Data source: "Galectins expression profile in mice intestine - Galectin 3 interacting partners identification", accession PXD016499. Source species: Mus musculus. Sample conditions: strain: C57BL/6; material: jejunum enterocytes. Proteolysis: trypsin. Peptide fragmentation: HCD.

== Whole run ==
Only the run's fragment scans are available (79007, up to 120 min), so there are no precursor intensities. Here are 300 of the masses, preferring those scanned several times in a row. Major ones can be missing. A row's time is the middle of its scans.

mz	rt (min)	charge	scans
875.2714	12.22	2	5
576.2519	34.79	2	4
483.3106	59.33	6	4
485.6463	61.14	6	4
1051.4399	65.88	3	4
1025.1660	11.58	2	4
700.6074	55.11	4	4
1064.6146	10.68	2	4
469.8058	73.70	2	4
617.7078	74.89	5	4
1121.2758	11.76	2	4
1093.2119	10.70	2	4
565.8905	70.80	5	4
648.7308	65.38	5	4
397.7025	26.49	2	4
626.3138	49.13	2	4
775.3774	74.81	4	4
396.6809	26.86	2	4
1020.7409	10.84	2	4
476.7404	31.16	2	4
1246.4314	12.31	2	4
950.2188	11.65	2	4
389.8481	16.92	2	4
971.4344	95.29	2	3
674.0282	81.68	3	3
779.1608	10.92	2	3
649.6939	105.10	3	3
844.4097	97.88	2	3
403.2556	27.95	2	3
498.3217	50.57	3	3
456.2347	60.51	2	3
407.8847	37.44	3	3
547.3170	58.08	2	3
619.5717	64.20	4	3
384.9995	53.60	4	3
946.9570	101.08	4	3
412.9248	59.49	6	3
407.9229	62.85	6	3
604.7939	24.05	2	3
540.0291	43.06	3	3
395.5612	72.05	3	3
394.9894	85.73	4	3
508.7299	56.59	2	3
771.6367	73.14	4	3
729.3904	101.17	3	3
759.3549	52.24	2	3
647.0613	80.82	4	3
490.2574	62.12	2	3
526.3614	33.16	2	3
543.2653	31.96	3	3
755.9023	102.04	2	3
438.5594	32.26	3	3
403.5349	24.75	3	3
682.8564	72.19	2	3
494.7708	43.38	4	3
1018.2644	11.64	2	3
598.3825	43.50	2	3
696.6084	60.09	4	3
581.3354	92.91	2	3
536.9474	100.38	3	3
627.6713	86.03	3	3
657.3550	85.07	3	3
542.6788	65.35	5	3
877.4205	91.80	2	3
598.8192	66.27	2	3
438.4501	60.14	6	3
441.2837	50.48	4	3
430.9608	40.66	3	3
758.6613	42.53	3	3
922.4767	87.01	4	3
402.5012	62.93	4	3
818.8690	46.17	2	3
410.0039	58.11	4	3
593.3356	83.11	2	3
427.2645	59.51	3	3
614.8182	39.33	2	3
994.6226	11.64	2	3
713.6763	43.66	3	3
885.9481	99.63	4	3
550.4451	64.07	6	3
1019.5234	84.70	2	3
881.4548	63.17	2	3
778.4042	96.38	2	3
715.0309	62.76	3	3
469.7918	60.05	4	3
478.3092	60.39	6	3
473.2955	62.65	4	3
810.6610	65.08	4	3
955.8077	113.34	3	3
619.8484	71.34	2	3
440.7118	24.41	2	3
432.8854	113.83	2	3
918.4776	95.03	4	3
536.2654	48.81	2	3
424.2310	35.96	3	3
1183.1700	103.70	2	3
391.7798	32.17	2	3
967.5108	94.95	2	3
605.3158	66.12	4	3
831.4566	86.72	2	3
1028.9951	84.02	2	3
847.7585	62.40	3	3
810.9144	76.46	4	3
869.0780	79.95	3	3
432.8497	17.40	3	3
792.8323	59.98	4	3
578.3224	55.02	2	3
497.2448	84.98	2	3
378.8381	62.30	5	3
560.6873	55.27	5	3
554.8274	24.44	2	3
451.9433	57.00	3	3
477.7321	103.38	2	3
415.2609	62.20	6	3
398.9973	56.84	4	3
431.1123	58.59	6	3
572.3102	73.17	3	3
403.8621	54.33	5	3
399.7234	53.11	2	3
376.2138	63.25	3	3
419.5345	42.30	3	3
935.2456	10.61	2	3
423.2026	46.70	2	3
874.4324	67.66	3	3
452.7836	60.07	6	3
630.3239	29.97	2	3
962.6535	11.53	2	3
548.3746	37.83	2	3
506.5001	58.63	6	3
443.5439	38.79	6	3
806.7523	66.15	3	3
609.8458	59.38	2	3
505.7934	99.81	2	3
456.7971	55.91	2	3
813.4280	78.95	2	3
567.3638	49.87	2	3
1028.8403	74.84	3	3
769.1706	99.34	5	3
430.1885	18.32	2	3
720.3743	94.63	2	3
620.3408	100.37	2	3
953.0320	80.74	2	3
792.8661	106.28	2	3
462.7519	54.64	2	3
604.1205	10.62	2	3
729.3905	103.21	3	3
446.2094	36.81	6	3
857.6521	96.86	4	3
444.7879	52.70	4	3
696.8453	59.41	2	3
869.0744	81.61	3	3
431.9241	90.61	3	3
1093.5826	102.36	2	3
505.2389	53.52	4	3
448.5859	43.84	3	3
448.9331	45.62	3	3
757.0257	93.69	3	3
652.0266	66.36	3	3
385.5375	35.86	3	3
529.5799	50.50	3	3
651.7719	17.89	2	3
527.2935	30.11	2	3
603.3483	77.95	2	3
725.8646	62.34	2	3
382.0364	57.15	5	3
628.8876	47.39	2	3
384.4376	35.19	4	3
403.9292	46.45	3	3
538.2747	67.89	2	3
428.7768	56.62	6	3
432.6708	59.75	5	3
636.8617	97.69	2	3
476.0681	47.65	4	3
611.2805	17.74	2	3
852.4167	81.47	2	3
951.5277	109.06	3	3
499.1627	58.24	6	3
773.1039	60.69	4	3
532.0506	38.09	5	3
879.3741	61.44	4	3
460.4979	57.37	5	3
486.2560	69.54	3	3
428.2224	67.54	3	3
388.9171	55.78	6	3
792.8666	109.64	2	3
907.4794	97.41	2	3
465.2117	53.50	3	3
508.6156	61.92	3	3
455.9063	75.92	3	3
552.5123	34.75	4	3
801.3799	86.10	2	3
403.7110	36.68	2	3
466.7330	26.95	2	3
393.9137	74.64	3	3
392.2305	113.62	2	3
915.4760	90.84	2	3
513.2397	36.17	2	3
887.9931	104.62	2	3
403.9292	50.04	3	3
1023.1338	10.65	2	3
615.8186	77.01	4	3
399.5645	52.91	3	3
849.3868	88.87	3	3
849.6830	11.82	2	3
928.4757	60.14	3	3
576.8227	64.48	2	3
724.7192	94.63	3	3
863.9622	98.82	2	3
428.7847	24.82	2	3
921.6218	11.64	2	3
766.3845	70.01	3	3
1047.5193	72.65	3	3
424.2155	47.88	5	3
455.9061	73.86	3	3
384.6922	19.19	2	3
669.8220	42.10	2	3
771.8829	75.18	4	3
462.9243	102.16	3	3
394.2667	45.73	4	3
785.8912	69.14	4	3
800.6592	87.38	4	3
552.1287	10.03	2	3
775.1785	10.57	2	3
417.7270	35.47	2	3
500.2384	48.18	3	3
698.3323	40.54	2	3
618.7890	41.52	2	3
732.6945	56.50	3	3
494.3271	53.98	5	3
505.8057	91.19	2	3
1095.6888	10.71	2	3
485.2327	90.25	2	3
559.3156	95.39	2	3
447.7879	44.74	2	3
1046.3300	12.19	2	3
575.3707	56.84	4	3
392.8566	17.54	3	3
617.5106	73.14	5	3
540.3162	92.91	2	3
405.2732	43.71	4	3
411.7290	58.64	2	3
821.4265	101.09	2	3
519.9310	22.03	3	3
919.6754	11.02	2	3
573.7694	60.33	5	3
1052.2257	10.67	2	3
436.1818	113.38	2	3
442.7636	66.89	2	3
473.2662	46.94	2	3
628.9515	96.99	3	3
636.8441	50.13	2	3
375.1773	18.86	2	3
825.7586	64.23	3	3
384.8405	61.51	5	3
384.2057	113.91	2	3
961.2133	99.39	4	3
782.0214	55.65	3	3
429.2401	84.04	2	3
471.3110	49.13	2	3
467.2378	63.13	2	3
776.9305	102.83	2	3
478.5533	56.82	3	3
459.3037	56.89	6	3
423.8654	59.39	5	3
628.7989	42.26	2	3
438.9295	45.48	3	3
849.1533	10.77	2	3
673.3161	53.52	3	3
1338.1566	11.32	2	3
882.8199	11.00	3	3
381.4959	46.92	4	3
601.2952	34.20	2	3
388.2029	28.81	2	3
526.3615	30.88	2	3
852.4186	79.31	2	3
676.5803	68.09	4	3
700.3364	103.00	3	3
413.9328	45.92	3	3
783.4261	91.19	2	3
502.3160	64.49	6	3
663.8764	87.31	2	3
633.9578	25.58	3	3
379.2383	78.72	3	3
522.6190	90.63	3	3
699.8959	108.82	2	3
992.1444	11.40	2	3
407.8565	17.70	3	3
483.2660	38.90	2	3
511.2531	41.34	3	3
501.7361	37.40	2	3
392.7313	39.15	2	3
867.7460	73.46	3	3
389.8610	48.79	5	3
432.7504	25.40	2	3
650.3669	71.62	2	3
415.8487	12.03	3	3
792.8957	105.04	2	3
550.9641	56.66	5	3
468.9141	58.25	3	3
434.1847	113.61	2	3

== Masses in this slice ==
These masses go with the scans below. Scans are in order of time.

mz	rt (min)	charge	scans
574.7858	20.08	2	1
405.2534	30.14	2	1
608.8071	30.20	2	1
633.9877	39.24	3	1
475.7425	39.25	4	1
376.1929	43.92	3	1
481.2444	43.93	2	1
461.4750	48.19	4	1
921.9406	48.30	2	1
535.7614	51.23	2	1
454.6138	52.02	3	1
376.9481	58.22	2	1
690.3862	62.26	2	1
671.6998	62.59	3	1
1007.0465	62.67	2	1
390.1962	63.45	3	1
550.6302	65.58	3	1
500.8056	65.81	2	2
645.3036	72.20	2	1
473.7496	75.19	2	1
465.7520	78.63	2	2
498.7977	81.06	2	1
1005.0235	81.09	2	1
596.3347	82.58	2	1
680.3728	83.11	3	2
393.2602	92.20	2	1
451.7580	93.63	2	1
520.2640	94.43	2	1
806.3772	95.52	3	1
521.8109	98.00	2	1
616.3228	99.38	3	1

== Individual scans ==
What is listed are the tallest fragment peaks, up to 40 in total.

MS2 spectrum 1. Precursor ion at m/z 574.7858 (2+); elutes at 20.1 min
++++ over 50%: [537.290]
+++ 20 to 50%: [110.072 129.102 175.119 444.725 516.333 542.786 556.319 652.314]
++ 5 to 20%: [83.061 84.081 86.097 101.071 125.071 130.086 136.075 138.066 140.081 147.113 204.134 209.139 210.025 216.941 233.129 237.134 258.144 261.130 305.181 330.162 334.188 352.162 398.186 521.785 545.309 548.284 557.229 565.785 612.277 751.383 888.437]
Marked peaks: 175.119 -> y1, 537.290 -> y4, 652.314 -> y5, 751.383 -> y6, 888.437 -> y7, 444.725 -> y7^2, 261.130 -> b2, 398.186 -> b3, 612.277 -> b5, 334.188 -> b3-CH4SO, 548.284 -> b5-CH4SO, 233.129 -> a2, 542.786 -> precursor-CH4SO^2, 565.785 -> precursor-H2O^2, 209.139 -> int HV-CO, 237.134 -> int HV, 352.162 -> int HVD, 86.097 -> imm(L/I), 101.071 -> imm(Q), 110.072 -> imm(H)
Proposed peptide: M[Oxidation]LHVDPHQR, secure, 99%

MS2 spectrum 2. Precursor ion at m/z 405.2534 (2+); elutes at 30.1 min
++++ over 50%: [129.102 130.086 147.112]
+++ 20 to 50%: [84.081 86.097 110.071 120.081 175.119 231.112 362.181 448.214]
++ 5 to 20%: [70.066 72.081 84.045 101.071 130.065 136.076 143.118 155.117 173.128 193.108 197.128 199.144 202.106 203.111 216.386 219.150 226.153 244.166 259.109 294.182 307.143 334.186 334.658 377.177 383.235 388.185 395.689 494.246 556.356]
Marked peaks: 175.119 -> y1, 556.356 -> y5, 383.235 -> y3-NH3, 226.153 -> a2, 70.066 -> imm(P), 72.081 -> imm(V), 84.081 -> imm(K-NH3), 86.097 -> imm(L/I)
Proposed peptide: [Delta:H(2)C(2)]-NLGVKPR, outside chance, 25%

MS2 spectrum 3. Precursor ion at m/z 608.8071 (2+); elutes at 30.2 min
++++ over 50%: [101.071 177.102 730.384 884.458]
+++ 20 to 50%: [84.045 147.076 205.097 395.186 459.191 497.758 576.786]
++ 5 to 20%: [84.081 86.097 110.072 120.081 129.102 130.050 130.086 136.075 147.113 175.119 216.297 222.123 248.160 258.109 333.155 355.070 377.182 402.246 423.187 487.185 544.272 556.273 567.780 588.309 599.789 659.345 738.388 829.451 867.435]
Marked peaks: 147.076 -> y1, 544.272 -> y5, 884.458 -> y8, 205.097 -> b2, 333.155 -> b3, 130.050 -> y1-NH3, 258.109 -> y2-NH3, 867.435 -> y8-NH3, 497.758 -> y9-H2O^2, 177.102 -> a2, 84.045 -> imm(Q-NH3), 101.071 -> imm(Q), 120.081 -> imm(F)
Proposed peptide: GFQPSRPTAQQ, uncertain, 55%

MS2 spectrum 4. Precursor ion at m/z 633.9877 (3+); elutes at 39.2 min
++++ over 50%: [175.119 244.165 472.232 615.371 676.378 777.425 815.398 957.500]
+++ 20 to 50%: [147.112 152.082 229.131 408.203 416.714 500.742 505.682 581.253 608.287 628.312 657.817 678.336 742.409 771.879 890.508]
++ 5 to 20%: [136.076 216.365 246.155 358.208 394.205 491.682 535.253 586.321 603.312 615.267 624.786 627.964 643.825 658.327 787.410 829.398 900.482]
Marked peaks: 147.112 -> y1, 244.165 -> y2, 358.208 -> y3, 586.321 -> y5, 742.409 -> y7, 900.482 -> y9, 957.500 -> y10, 678.336 -> b5, 815.398 -> b6, 408.203 -> b6^2, 472.232 -> b7^2, 500.742 -> b8^2, 608.287 -> b11^2, 657.817 -> b12^2, 771.879 -> b14^2, 535.253 -> b9-H2O^2, 628.312 -> precursor-NH3^3
Proposed peptide: RLTFC[Carbamidomethyl]HQGSAGVLDNPK, secure, 99%

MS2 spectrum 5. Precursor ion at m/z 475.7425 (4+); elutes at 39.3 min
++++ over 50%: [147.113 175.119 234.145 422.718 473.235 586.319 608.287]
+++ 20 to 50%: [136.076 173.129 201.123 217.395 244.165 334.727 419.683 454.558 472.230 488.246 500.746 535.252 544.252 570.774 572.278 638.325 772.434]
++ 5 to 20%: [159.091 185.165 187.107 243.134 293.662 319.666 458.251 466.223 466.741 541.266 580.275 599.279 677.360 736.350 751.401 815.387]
The same neutral mass as scan 4, in a different charge state and at about the same time. Recurring here: scan 4's b6, b7^2, b8^2, b11^2, y1, y2 and y5.
Marked peaks: 147.113 -> y1, 244.165 -> y2, 473.235 -> y4, 586.319 -> y5, 293.662 -> y5^2, 815.387 -> b6, 472.230 -> b7^2, 500.746 -> b8^2, 544.252 -> b9^2, 608.287 -> b11^2, 535.252 -> b9-H2O^2, 570.774 -> b10-H2O^2, 599.279 -> b11-H2O^2
Proposed peptide: RLTFC[Carbamidomethyl]HQGSAGVLDNPK, secure, 99%

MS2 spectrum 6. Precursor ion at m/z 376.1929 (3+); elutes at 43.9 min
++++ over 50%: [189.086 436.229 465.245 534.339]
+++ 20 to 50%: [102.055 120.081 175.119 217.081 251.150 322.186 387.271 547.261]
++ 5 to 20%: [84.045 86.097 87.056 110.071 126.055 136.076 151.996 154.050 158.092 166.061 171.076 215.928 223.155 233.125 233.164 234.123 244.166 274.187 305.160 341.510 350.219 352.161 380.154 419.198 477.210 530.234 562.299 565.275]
Marked peaks: 175.119 -> y1, 322.186 -> y2, 436.229 -> y3, 565.275 -> y4, 251.150 -> b2, 350.219 -> b3, 465.245 -> b4, 233.125 -> b4^2, 562.299 -> b5, 158.092 -> y1-NH3, 305.160 -> y2-NH3, 419.198 -> y3-NH3, 547.261 -> y4-H2O, 223.155 -> a2, 352.161 -> int HVD, 84.045 -> imm(E-H2O), 86.097 -> imm(L/I), 87.056 -> imm(N), 102.055 -> imm(E), 110.071 -> imm(H), 120.081 -> imm(F)
Proposed peptide: LHVDPENFR, secure, 99%

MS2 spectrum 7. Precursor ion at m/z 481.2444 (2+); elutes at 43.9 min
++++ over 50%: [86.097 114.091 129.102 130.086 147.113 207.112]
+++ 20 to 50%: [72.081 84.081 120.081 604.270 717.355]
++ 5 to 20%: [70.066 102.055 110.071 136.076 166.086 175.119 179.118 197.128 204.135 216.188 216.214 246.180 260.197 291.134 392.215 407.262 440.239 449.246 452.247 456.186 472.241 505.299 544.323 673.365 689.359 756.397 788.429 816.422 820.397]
Marked peaks: 147.113 -> y1, 260.197 -> y2, 407.262 -> y3, 544.323 -> y4, 673.365 -> y5, 820.397 -> y6, 129.102 -> y1-H2O, 130.086 -> y1-NH3, 114.091 -> a1, 449.246 -> precursor-CH4SO^2, 472.241 -> precursor-H2O^2, 72.081 -> imm(V), 84.081 -> imm(K-NH3), 86.097 -> imm(L/I), 102.055 -> imm(E), 110.071 -> imm(H), 120.081 -> imm(F)
Proposed peptide: [Acetyl]-VM[Oxidation]EHFIK, probable, 90%

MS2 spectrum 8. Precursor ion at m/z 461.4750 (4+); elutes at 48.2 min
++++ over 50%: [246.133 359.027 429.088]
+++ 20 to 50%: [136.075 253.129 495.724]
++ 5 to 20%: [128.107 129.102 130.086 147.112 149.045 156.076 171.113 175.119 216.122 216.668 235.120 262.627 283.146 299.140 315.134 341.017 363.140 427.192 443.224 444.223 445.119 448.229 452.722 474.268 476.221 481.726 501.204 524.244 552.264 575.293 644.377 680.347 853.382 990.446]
Marked peaks: 156.076 -> y1, 253.129 -> y2, 427.192 -> y4, 524.244 -> y5, 262.627 -> y5^2, 235.120 -> y2-H2O, 363.140 -> b4-H2O, 476.221 -> b5-H2O, 575.293 -> b6-H2O, 853.382 -> b8-H2O, 990.446 -> b9-H2O, 495.724 -> b9-H2O^2, 552.264 -> b10-H2O^2, 136.075 -> imm(Y)
Proposed peptide: EGGHIVYDHLPTPSSPH, probable, 90%

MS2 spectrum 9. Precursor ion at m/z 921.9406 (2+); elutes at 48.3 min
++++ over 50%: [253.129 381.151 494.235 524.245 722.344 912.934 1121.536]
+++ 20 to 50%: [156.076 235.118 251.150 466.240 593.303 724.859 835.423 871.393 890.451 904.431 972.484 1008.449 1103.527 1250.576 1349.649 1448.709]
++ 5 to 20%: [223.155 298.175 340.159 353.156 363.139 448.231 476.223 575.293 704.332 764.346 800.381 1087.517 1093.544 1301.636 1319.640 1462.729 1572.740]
Same neutral mass as scan 8, at another charge and at about the same time. The peaks in common include scan 8's y1, y2 and y5.
Marked peaks: 156.076 -> y1, 253.129 -> y2, 340.159 -> y3, 524.245 -> y5, 722.344 -> y7, 835.423 -> y8, 972.484 -> y9, 1087.517 -> y10, 1250.576 -> y11, 1349.649 -> y12, 1462.729 -> y13, 381.151 -> b4, 494.235 -> b5, 593.303 -> b6, 871.393 -> b8, 1008.449 -> b9, 1121.536 -> b10, 1319.640 -> b12, 235.118 -> y2-H2O, 704.332 -> y7-H2O, 363.139 -> b4-H2O, 476.223 -> b5-H2O, 575.293 -> b6-H2O, 1103.527 -> b10-H2O, 1572.740 -> b15-H2O, 353.156 -> a4, 466.240 -> a5, 1093.544 -> a10, 912.934 -> precursor-H2O^2, 223.155 -> int HI-CO, 251.150 -> int HI
Proposed peptide: EGGHIVYDHLPTPSSPH, secure, 99%

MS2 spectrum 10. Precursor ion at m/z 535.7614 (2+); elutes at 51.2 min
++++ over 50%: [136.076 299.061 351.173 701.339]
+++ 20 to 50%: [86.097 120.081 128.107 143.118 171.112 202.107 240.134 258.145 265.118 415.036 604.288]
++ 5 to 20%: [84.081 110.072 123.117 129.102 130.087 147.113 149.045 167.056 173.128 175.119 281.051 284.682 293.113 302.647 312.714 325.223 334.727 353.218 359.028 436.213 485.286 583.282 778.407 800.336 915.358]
Marked peaks: 147.113 -> y1, 778.407 -> y7, 293.113 -> b2, 129.102 -> y1-H2O, 130.087 -> y1-NH3, 265.118 -> a2, 84.081 -> imm(K-NH3), 86.097 -> imm(L/I), 120.081 -> imm(F), 136.076 -> imm(Y)
Proposed peptide: YENADLFAK, probable, 90%

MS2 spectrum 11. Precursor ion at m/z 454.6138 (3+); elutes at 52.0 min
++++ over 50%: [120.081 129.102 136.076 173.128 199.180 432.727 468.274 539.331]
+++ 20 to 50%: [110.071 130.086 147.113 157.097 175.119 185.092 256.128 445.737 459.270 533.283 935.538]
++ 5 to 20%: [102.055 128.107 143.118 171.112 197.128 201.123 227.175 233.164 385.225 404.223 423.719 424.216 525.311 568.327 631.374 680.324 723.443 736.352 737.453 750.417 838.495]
Marked peaks: 147.113 -> y1, 737.453 -> y6, 838.495 -> y7, 935.538 -> y8, 468.274 -> y8^2, 568.327 -> y10^2, 227.175 -> b2, 129.102 -> y1-H2O, 130.086 -> y1-NH3, 459.270 -> y8-H2O^2, 199.180 -> a2, 110.071 -> imm(H)
Proposed peptide: LLSLPTSLRPHK, probable, 90%

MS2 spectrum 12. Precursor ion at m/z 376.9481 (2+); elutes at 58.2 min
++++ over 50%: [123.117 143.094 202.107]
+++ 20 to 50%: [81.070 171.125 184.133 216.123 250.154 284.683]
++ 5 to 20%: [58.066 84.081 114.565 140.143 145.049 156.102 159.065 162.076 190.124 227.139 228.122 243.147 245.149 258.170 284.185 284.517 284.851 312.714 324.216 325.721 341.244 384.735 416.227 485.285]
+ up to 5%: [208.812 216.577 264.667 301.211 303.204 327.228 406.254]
Marked peaks: none
Proposed peptide: unassigned

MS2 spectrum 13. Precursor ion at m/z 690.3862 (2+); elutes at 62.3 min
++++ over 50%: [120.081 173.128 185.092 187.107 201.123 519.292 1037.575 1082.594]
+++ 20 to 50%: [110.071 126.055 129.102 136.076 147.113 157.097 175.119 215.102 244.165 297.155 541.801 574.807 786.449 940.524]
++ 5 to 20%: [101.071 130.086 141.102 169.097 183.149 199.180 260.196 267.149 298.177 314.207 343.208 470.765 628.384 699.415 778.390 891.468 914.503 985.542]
Marked peaks: 175.119 -> y1, 343.208 -> y3, 628.384 -> y6, 699.415 -> y7, 786.449 -> y8, 914.503 -> y9, 985.542 -> y10, 1082.594 -> y11, 541.801 -> y11^2, 185.092 -> b2, 298.177 -> b3, 1037.575 -> b11, 157.097 -> a2, 297.155 -> int PAQ, 101.071 -> imm(Q)
Proposed peptide: [Delta:H(2)C(2)]-SALPAQSAATLPAR, favoured, 75%

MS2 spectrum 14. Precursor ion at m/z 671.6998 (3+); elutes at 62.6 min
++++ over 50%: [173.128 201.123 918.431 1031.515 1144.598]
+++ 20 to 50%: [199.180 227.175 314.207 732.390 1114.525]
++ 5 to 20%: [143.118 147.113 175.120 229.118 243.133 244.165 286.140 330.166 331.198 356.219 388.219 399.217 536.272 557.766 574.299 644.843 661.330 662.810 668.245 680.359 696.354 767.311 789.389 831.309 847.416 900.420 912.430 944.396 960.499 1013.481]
Marked peaks: 175.120 -> y1, 399.217 -> y3, 536.272 -> y4, 732.390 -> y6, 847.416 -> y7, 960.499 -> y8, 644.843 -> y12^2, 680.359 -> y13^2, 227.175 -> b2, 356.219 -> b3, 199.180 -> a2
Proposed peptide: LLEAQVATGGIIDPVHSHR, secure, 98%

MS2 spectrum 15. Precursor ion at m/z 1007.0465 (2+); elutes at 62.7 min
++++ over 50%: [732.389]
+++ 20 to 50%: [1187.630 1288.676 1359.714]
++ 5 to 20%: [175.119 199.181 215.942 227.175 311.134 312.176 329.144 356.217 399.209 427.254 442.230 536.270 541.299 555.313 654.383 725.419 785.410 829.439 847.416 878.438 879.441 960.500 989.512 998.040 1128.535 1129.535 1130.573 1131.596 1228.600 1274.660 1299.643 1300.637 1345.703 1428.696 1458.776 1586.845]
The same neutral mass as scan 14, in a different charge state and at about the same time. Shared peaks include scan 14's b2, b3, y1, y3, y4, y6, y7 and y8.
Marked peaks: 175.119 -> y1, 312.176 -> y2, 399.209 -> y3, 536.270 -> y4, 732.389 -> y6, 847.416 -> y7, 960.500 -> y8, 1187.630 -> y11, 1288.676 -> y12, 1359.714 -> y13, 1458.776 -> y14, 1586.845 -> y15, 829.439 -> y16^2, 227.175 -> b2, 356.217 -> b3, 427.254 -> b4, 555.313 -> b5, 654.383 -> b6, 725.419 -> b7, 785.410 -> y15-NH3^2, 199.181 -> a2, 998.040 -> precursor-H2O^2, 311.134 -> int EAQ-H2O, 329.144 -> int EAQ, 442.230 -> int LEAQ
Proposed peptide: LLEAQVATGGIIDPVHSHR, secure, 99%

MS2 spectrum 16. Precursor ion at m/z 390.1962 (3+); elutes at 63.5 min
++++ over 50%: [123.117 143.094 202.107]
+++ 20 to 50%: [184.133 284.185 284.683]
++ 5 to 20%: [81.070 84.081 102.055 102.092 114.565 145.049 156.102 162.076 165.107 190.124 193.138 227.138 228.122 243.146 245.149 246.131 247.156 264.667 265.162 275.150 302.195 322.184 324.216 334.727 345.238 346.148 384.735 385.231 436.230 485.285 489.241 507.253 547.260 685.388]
Marked peaks: 322.184 -> y2, 436.230 -> y3, 156.102 -> b1, 507.253 -> b4, 547.260 -> y4-H2O, 275.150 -> b2-H2O, 489.241 -> b4-H2O, 265.162 -> a2, 102.055 -> imm(E)
Proposed peptide: [Acetyl]-LHVDPENFR, uncertain, 40%

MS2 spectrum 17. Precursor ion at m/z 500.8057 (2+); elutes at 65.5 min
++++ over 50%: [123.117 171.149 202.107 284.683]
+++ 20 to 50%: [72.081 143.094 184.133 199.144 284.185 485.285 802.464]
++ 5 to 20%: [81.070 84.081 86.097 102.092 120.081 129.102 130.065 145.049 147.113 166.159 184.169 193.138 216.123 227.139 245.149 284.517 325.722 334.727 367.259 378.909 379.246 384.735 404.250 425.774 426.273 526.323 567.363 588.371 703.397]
Marked peaks: 147.113 -> y1, 404.250 -> y4, 588.371 -> y6, 703.397 -> y7, 802.464 -> y8, 199.144 -> b2, 129.102 -> y1-H2O, 171.149 -> a2, 72.081 -> imm(V), 84.081 -> imm(K-NH3), 86.097 -> imm(L/I)
Proposed peptide: VVVDALSGLK, secure, 99%

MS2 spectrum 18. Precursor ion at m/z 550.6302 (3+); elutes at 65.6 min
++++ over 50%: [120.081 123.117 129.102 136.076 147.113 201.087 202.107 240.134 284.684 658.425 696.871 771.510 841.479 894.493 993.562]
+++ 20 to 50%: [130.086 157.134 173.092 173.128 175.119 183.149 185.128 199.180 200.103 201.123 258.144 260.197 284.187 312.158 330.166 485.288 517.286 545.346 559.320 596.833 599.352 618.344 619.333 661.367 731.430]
Marked peaks: 147.113 -> y1, 618.344 -> y5, 731.430 -> y6, 894.493 -> y7, 993.562 -> y8, 596.833 -> y10^2, 696.871 -> y12^2, 258.144 -> b3, 129.102 -> y1-H2O, 130.086 -> y1-NH3, 240.134 -> b3-H2O, 136.076 -> imm(Y)
Proposed peptide: GSLAEAQVYLDKVEK, secure, 99%

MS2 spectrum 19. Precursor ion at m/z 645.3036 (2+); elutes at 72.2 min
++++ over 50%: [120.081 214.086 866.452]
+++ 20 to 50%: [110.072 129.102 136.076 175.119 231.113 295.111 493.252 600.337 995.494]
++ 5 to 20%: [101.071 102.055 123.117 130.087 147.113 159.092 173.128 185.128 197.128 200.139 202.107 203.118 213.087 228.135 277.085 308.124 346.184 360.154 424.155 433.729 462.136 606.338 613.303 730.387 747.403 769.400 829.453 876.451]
Marked peaks: 175.119 -> y1, 346.184 -> y3, 493.252 -> y4, 606.338 -> y5, 769.400 -> y6, 866.452 -> y7, 433.729 -> y7^2, 995.494 -> y8, 295.111 -> b2, 424.155 -> b3, 231.113 -> b2-CH4SO, 360.154 -> b3-CH4SO, 613.303 -> precursor-CH4SO^2, 277.085 -> int M[Oxidation]E, 102.055 -> imm(E), 120.081 -> imm(F), 136.076 -> imm(Y)
Proposed peptide: FM[Oxidation]EPYIFGNR, secure, 99%

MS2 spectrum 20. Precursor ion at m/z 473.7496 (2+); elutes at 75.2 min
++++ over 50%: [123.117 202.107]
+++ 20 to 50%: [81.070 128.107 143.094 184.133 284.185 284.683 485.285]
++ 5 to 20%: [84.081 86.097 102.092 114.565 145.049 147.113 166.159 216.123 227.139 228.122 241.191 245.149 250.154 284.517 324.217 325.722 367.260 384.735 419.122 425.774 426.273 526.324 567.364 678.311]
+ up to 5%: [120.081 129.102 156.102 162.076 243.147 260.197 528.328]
Marked peaks: 147.113 -> y1, 260.197 -> y2, 678.311 -> y5, 156.102 -> b1, 129.102 -> y1-H2O, 128.107 -> a1, 241.191 -> a2, 84.081 -> imm(K-NH3), 86.097 -> imm(L/I)
Proposed peptide: [Acetyl]-LLC[Carbamidomethyl]EELK, outside chance, 20% or [Acetyl]-LIC[Carbamidomethyl]EELK, outside chance, 20%

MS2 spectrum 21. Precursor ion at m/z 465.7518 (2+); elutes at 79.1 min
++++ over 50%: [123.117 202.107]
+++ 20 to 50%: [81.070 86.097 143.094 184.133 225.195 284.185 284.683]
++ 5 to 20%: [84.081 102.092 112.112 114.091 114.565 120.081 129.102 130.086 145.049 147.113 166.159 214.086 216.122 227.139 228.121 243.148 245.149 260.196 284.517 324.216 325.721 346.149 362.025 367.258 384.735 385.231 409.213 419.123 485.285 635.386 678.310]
Marked peaks: 147.113 -> y1, 260.196 -> y2, 678.310 -> y5, 129.102 -> y1-H2O, 130.086 -> y1-NH3, 112.112 -> a1, 225.195 -> a2, 385.231 -> a3, 84.081 -> imm(K-NH3), 86.097 -> imm(L/I)
Proposed peptide: [Delta:H(2)C(2)]-LLC[Carbamidomethyl]EELK, outside chance, 30% or [Delta:H(2)C(2)]-LIC[Carbamidomethyl]EELK, outside chance, 30%

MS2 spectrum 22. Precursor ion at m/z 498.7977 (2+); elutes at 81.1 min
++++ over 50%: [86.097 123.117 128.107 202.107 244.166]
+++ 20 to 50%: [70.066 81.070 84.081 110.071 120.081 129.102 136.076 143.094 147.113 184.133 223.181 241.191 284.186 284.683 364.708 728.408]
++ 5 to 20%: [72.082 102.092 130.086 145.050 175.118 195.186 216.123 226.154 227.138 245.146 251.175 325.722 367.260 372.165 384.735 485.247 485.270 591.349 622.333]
Marked peaks: 147.113 -> y1, 244.166 -> y2, 591.349 -> y5, 728.408 -> y6, 364.708 -> y6^2, 129.102 -> y1-H2O, 130.086 -> y1-NH3, 226.154 -> y2-H2O, 227.138 -> y2-NH3, 251.175 -> b2-H2O, 622.333 -> b5-H2O, 128.107 -> a1, 241.191 -> a2, 372.165 -> int HSF, 485.247 -> int LHSF, 70.066 -> imm(P), 84.081 -> imm(K-NH3), 86.097 -> imm(L/I), 110.071 -> imm(H), 120.081 -> imm(F)
Proposed peptide: [Acetyl]-LLHSFLPK, favoured, 75%

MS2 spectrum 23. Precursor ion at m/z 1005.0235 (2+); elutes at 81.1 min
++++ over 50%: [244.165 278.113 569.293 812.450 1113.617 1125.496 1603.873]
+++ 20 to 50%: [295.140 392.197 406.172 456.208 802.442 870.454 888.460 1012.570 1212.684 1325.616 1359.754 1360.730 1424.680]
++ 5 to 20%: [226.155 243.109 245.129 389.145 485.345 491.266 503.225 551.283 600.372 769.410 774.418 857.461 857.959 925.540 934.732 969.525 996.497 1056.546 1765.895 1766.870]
Marked peaks: 244.165 -> y2, 485.345 -> y4, 600.372 -> y5, 812.450 -> y7, 925.540 -> y8, 1012.570 -> y9, 1113.617 -> y10, 1212.684 -> y11, 1359.754 -> y12, 1603.873 -> y14, 802.442 -> y14^2, 278.113 -> b2, 406.172 -> b3, 503.225 -> b4, 1765.895 -> b15, 226.155 -> y2-H2O, 857.461 -> y15-H2O^2, 857.959 -> y15-NH3^2, 389.145 -> b3-NH3, 243.109 -> int NQ, 245.129 -> int PF, 392.197 -> int PFF, 456.208 -> int PDDK, 491.266 -> int PFFV, 569.293 -> int PDDKI
Proposed peptide: YNQPFFVTSLPDDKIPK, secure, 99%

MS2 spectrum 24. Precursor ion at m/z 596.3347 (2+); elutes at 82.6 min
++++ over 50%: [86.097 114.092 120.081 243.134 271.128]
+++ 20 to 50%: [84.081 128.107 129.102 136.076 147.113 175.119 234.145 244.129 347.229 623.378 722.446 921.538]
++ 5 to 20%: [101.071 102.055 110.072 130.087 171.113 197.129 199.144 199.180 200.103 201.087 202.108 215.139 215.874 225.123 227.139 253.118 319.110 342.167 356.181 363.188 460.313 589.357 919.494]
Marked peaks: 147.113 -> y1, 234.145 -> y2, 347.229 -> y3, 460.313 -> y4, 623.378 -> y5, 722.446 -> y6, 921.538 -> y8, 271.128 -> b2, 342.167 -> b3, 129.102 -> y1-H2O, 130.087 -> y1-NH3, 253.118 -> b2-H2O, 114.092 -> a1, 243.134 -> a2, 200.103 -> int AQ, 201.087 -> int EA, 84.081 -> imm(K-NH3), 86.097 -> imm(L/I), 101.071 -> imm(Q), 102.055 -> imm(E), 136.076 -> imm(Y)
Proposed peptide: [Acetyl]-VEAQVYILSK, favoured, 80%

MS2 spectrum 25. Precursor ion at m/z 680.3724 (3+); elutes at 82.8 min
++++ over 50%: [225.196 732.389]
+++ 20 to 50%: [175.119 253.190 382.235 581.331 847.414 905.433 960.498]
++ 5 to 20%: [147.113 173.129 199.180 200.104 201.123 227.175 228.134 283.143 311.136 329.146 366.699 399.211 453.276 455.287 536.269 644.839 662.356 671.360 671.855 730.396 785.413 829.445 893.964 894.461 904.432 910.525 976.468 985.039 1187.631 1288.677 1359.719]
Against scan 15, this peptide measures about 26.02 Da heavier. Shared peaks include scan 15's y4, y6, y7, y8, y11, y12, y13 and y16^2. Moved by the same mass: scan 15's b2 to 253.190, b3 to 382.235, b4 to 453.276, b5 to 581.331.
Marked peaks: 175.119 -> y1, 399.211 -> y3, 536.269 -> y4, 732.389 -> y6, 366.699 -> y6^2, 847.414 -> y7, 960.498 -> y8, 1187.631 -> y11, 1288.677 -> y12, 644.839 -> y12^2, 1359.719 -> y13, 829.445 -> y16^2, 893.964 -> y17^2, 253.190 -> b2, 382.235 -> b3, 453.276 -> b4, 581.331 -> b5, 671.360 -> y13-H2O^2, 671.855 -> y13-NH3^2, 785.413 -> y15-NH3^2, 225.196 -> a2, 199.180 -> int II-CO, 200.104 -> int AQ, 227.175 -> int II, 228.134 -> int QV, 311.136 -> int EAQ-H2O, 329.146 -> int EAQ, 894.461 -> y17^2 M+1
Proposed peptide: [Delta:H(2)C(2)]-LLEAQVATGGIIDPVHSHR, probable, 85%

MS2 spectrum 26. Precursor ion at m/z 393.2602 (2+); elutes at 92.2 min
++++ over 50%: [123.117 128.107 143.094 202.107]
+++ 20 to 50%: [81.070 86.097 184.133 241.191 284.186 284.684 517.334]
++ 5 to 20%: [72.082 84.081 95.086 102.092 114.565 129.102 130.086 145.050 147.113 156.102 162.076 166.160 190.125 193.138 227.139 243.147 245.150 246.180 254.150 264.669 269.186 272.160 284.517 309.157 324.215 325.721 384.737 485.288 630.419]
Marked peaks: 147.113 -> y1, 246.180 -> y2, 517.334 -> y5, 630.419 -> y6, 156.102 -> b1, 269.186 -> b2, 129.102 -> y1-H2O, 130.086 -> y1-NH3, 128.107 -> a1, 241.191 -> a2, 254.150 -> int LAS-H2O, 272.160 -> int LAS, 72.082 -> imm(V), 84.081 -> imm(K-NH3), 86.097 -> imm(L/I)
Proposed peptide: [Acetyl]-LLASLVK, uncertain, 50%

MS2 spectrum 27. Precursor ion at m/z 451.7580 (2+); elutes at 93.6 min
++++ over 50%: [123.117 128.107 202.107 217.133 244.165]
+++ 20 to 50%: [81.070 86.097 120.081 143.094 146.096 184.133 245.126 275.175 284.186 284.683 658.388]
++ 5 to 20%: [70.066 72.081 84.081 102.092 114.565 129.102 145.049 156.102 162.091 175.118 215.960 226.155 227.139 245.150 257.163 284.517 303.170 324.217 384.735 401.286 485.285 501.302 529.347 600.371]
Marked peaks: 175.118 -> y1, 401.286 -> y3, 529.347 -> y4, 658.388 -> y5, 245.126 -> b2, 146.096 -> a1, 217.133 -> a2, 86.097 -> imm(L/I), 120.081 -> imm(F)
Proposed peptide: [Delta:H(2)C(2)]-FAEQLIR, uncertain, 60%

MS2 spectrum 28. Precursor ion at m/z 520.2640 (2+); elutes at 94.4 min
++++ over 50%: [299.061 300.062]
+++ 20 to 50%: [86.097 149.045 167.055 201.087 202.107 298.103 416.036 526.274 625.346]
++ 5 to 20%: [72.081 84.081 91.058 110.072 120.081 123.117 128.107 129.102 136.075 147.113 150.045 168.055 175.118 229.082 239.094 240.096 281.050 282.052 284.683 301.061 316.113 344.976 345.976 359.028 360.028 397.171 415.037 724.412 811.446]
Marked peaks: 175.118 -> y1, 526.274 -> y4, 625.346 -> y5, 724.412 -> y6, 811.446 -> y7, 229.082 -> b2, 316.113 -> b3, 298.103 -> b3-H2O, 397.171 -> b4-H2O, 201.087 -> a2, 72.081 -> imm(V), 120.081 -> imm(F)
Proposed peptide: [Acetyl]-DASVVGFFR, favoured, 80%

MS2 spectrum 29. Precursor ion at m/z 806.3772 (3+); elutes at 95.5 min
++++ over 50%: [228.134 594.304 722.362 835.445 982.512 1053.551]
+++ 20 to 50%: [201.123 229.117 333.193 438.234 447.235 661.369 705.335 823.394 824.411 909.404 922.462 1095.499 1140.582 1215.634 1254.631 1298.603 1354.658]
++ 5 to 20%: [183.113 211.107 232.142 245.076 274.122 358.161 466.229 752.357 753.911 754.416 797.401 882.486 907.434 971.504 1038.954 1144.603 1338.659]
Marked peaks: 232.142 -> y2, 882.486 -> y7, 1298.603 -> y11, 909.404 -> y15^2, 1038.954 -> y17^2, 1095.499 -> y18^2, 228.134 -> b2, 211.107 -> b2-NH3
Proposed peptide: VQLC[Carbamidomethyl]VFDEQGDEDFFDLKGR, probable, 90%

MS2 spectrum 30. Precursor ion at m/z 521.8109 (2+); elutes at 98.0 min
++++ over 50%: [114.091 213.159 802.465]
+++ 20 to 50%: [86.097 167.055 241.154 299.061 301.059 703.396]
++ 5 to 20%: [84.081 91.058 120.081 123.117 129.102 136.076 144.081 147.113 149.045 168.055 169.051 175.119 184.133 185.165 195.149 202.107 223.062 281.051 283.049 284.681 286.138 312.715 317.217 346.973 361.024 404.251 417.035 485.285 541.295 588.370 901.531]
Against scan 17, the neutral mass is about 42.01 Da heavier. The peaks in common include that scan's y1, y4, y6, y7 and y8. Moved by the same mass: scan 17's b2 to 241.154.
Marked peaks: 147.113 -> y1, 317.217 -> y3, 404.251 -> y4, 588.370 -> y6, 703.396 -> y7, 802.465 -> y8, 901.531 -> y9, 241.154 -> b2, 129.102 -> y1-H2O, 114.091 -> a1, 213.159 -> a2, 286.138 -> int VDA, 84.081 -> imm(K-NH3), 86.097 -> imm(L/I)
Proposed peptide: [Acetyl]-VVVDALSGLK, favoured, 80%

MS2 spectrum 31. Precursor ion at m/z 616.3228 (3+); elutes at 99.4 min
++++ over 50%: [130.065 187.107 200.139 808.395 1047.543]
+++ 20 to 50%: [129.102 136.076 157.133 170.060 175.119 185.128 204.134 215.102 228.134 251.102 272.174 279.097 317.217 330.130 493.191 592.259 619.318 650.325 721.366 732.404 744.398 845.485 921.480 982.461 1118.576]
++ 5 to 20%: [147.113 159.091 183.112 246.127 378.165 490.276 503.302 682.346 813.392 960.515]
Marked peaks: 175.119 -> y1, 650.325 -> y5, 721.366 -> y6, 808.395 -> y7, 921.480 -> y8, 228.134 -> b2, 682.346 -> b7, 813.392 -> b8, 744.398 -> y7-CH4SO, 200.139 -> a2
Proposed peptide: NIANPTAMLLSATNM[Oxidation]LR, secure, 99%
Likely co-fragmented peptide: DVDYVC[Carbamidomethyl]ISDNYWLGK/3 at m/z 616.28, with 147.113 -> y1, 204.134 -> y2, 215.102 -> b2, 317.217 -> y3, 330.130 -> b3, 493.191 -> b4, 592.259 -> b5, 982.461 -> y8

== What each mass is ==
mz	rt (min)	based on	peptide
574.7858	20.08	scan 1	M[Oxidation]LHVDPHQR
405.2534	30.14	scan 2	[Delta:H(2)C(2)]-NLGVKPR (only a guess)
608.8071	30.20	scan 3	GFQPSRPTAQQ (uncertain)
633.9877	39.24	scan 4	RLTFC[Carbamidomethyl]HQGSAGVLDNPK
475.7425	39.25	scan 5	RLTFC[Carbamidomethyl]HQGSAGVLDNPK
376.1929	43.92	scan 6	LHVDPENFR
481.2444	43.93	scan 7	[Acetyl]-VM[Oxidation]EHFIK
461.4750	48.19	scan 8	EGGHIVYDHLPTPSSPH
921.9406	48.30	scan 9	EGGHIVYDHLPTPSSPH
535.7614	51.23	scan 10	YENADLFAK
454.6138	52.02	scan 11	LLSLPTSLRPHK
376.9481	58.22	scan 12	unlabelled
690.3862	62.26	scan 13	[Delta:H(2)C(2)]-SALPAQSAATLPAR (uncertain)
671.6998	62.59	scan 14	LLEAQVATGGIIDPVHSHR
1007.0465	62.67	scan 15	LLEAQVATGGIIDPVHSHR
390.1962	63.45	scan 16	[Acetyl]-LHVDPENFR (only a guess)
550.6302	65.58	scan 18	GSLAEAQVYLDKVEK
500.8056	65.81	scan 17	VVVDALSGLK
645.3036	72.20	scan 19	FM[Oxidation]EPYIFGNR
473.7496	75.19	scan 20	[Acetyl]-LLC[Carbamidomethyl]EELK (only a guess)
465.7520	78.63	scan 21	[Delta:H(2)C(2)]-LLC[Carbamidomethyl]EELK (only a guess)
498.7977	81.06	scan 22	[Acetyl]-LLHSFLPK (uncertain)
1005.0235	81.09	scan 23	YNQPFFVTSLPDDKIPK
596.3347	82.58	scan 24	[Acetyl]-VEAQVYILSK (uncertain)
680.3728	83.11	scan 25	[Delta:H(2)C(2)]-LLEAQVATGGIIDPVHSHR
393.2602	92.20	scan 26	[Acetyl]-LLASLVK (uncertain)
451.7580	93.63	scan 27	[Delta:H(2)C(2)]-FAEQLIR (uncertain)
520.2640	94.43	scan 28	[Acetyl]-DASVVGFFR (uncertain)
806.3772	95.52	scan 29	VQLC[Carbamidomethyl]VFDEQGDEDFFDLKGR
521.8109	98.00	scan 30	[Acetyl]-VVVDALSGLK (uncertain)
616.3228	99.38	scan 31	NIANPTAMLLSATNM[Oxidation]LR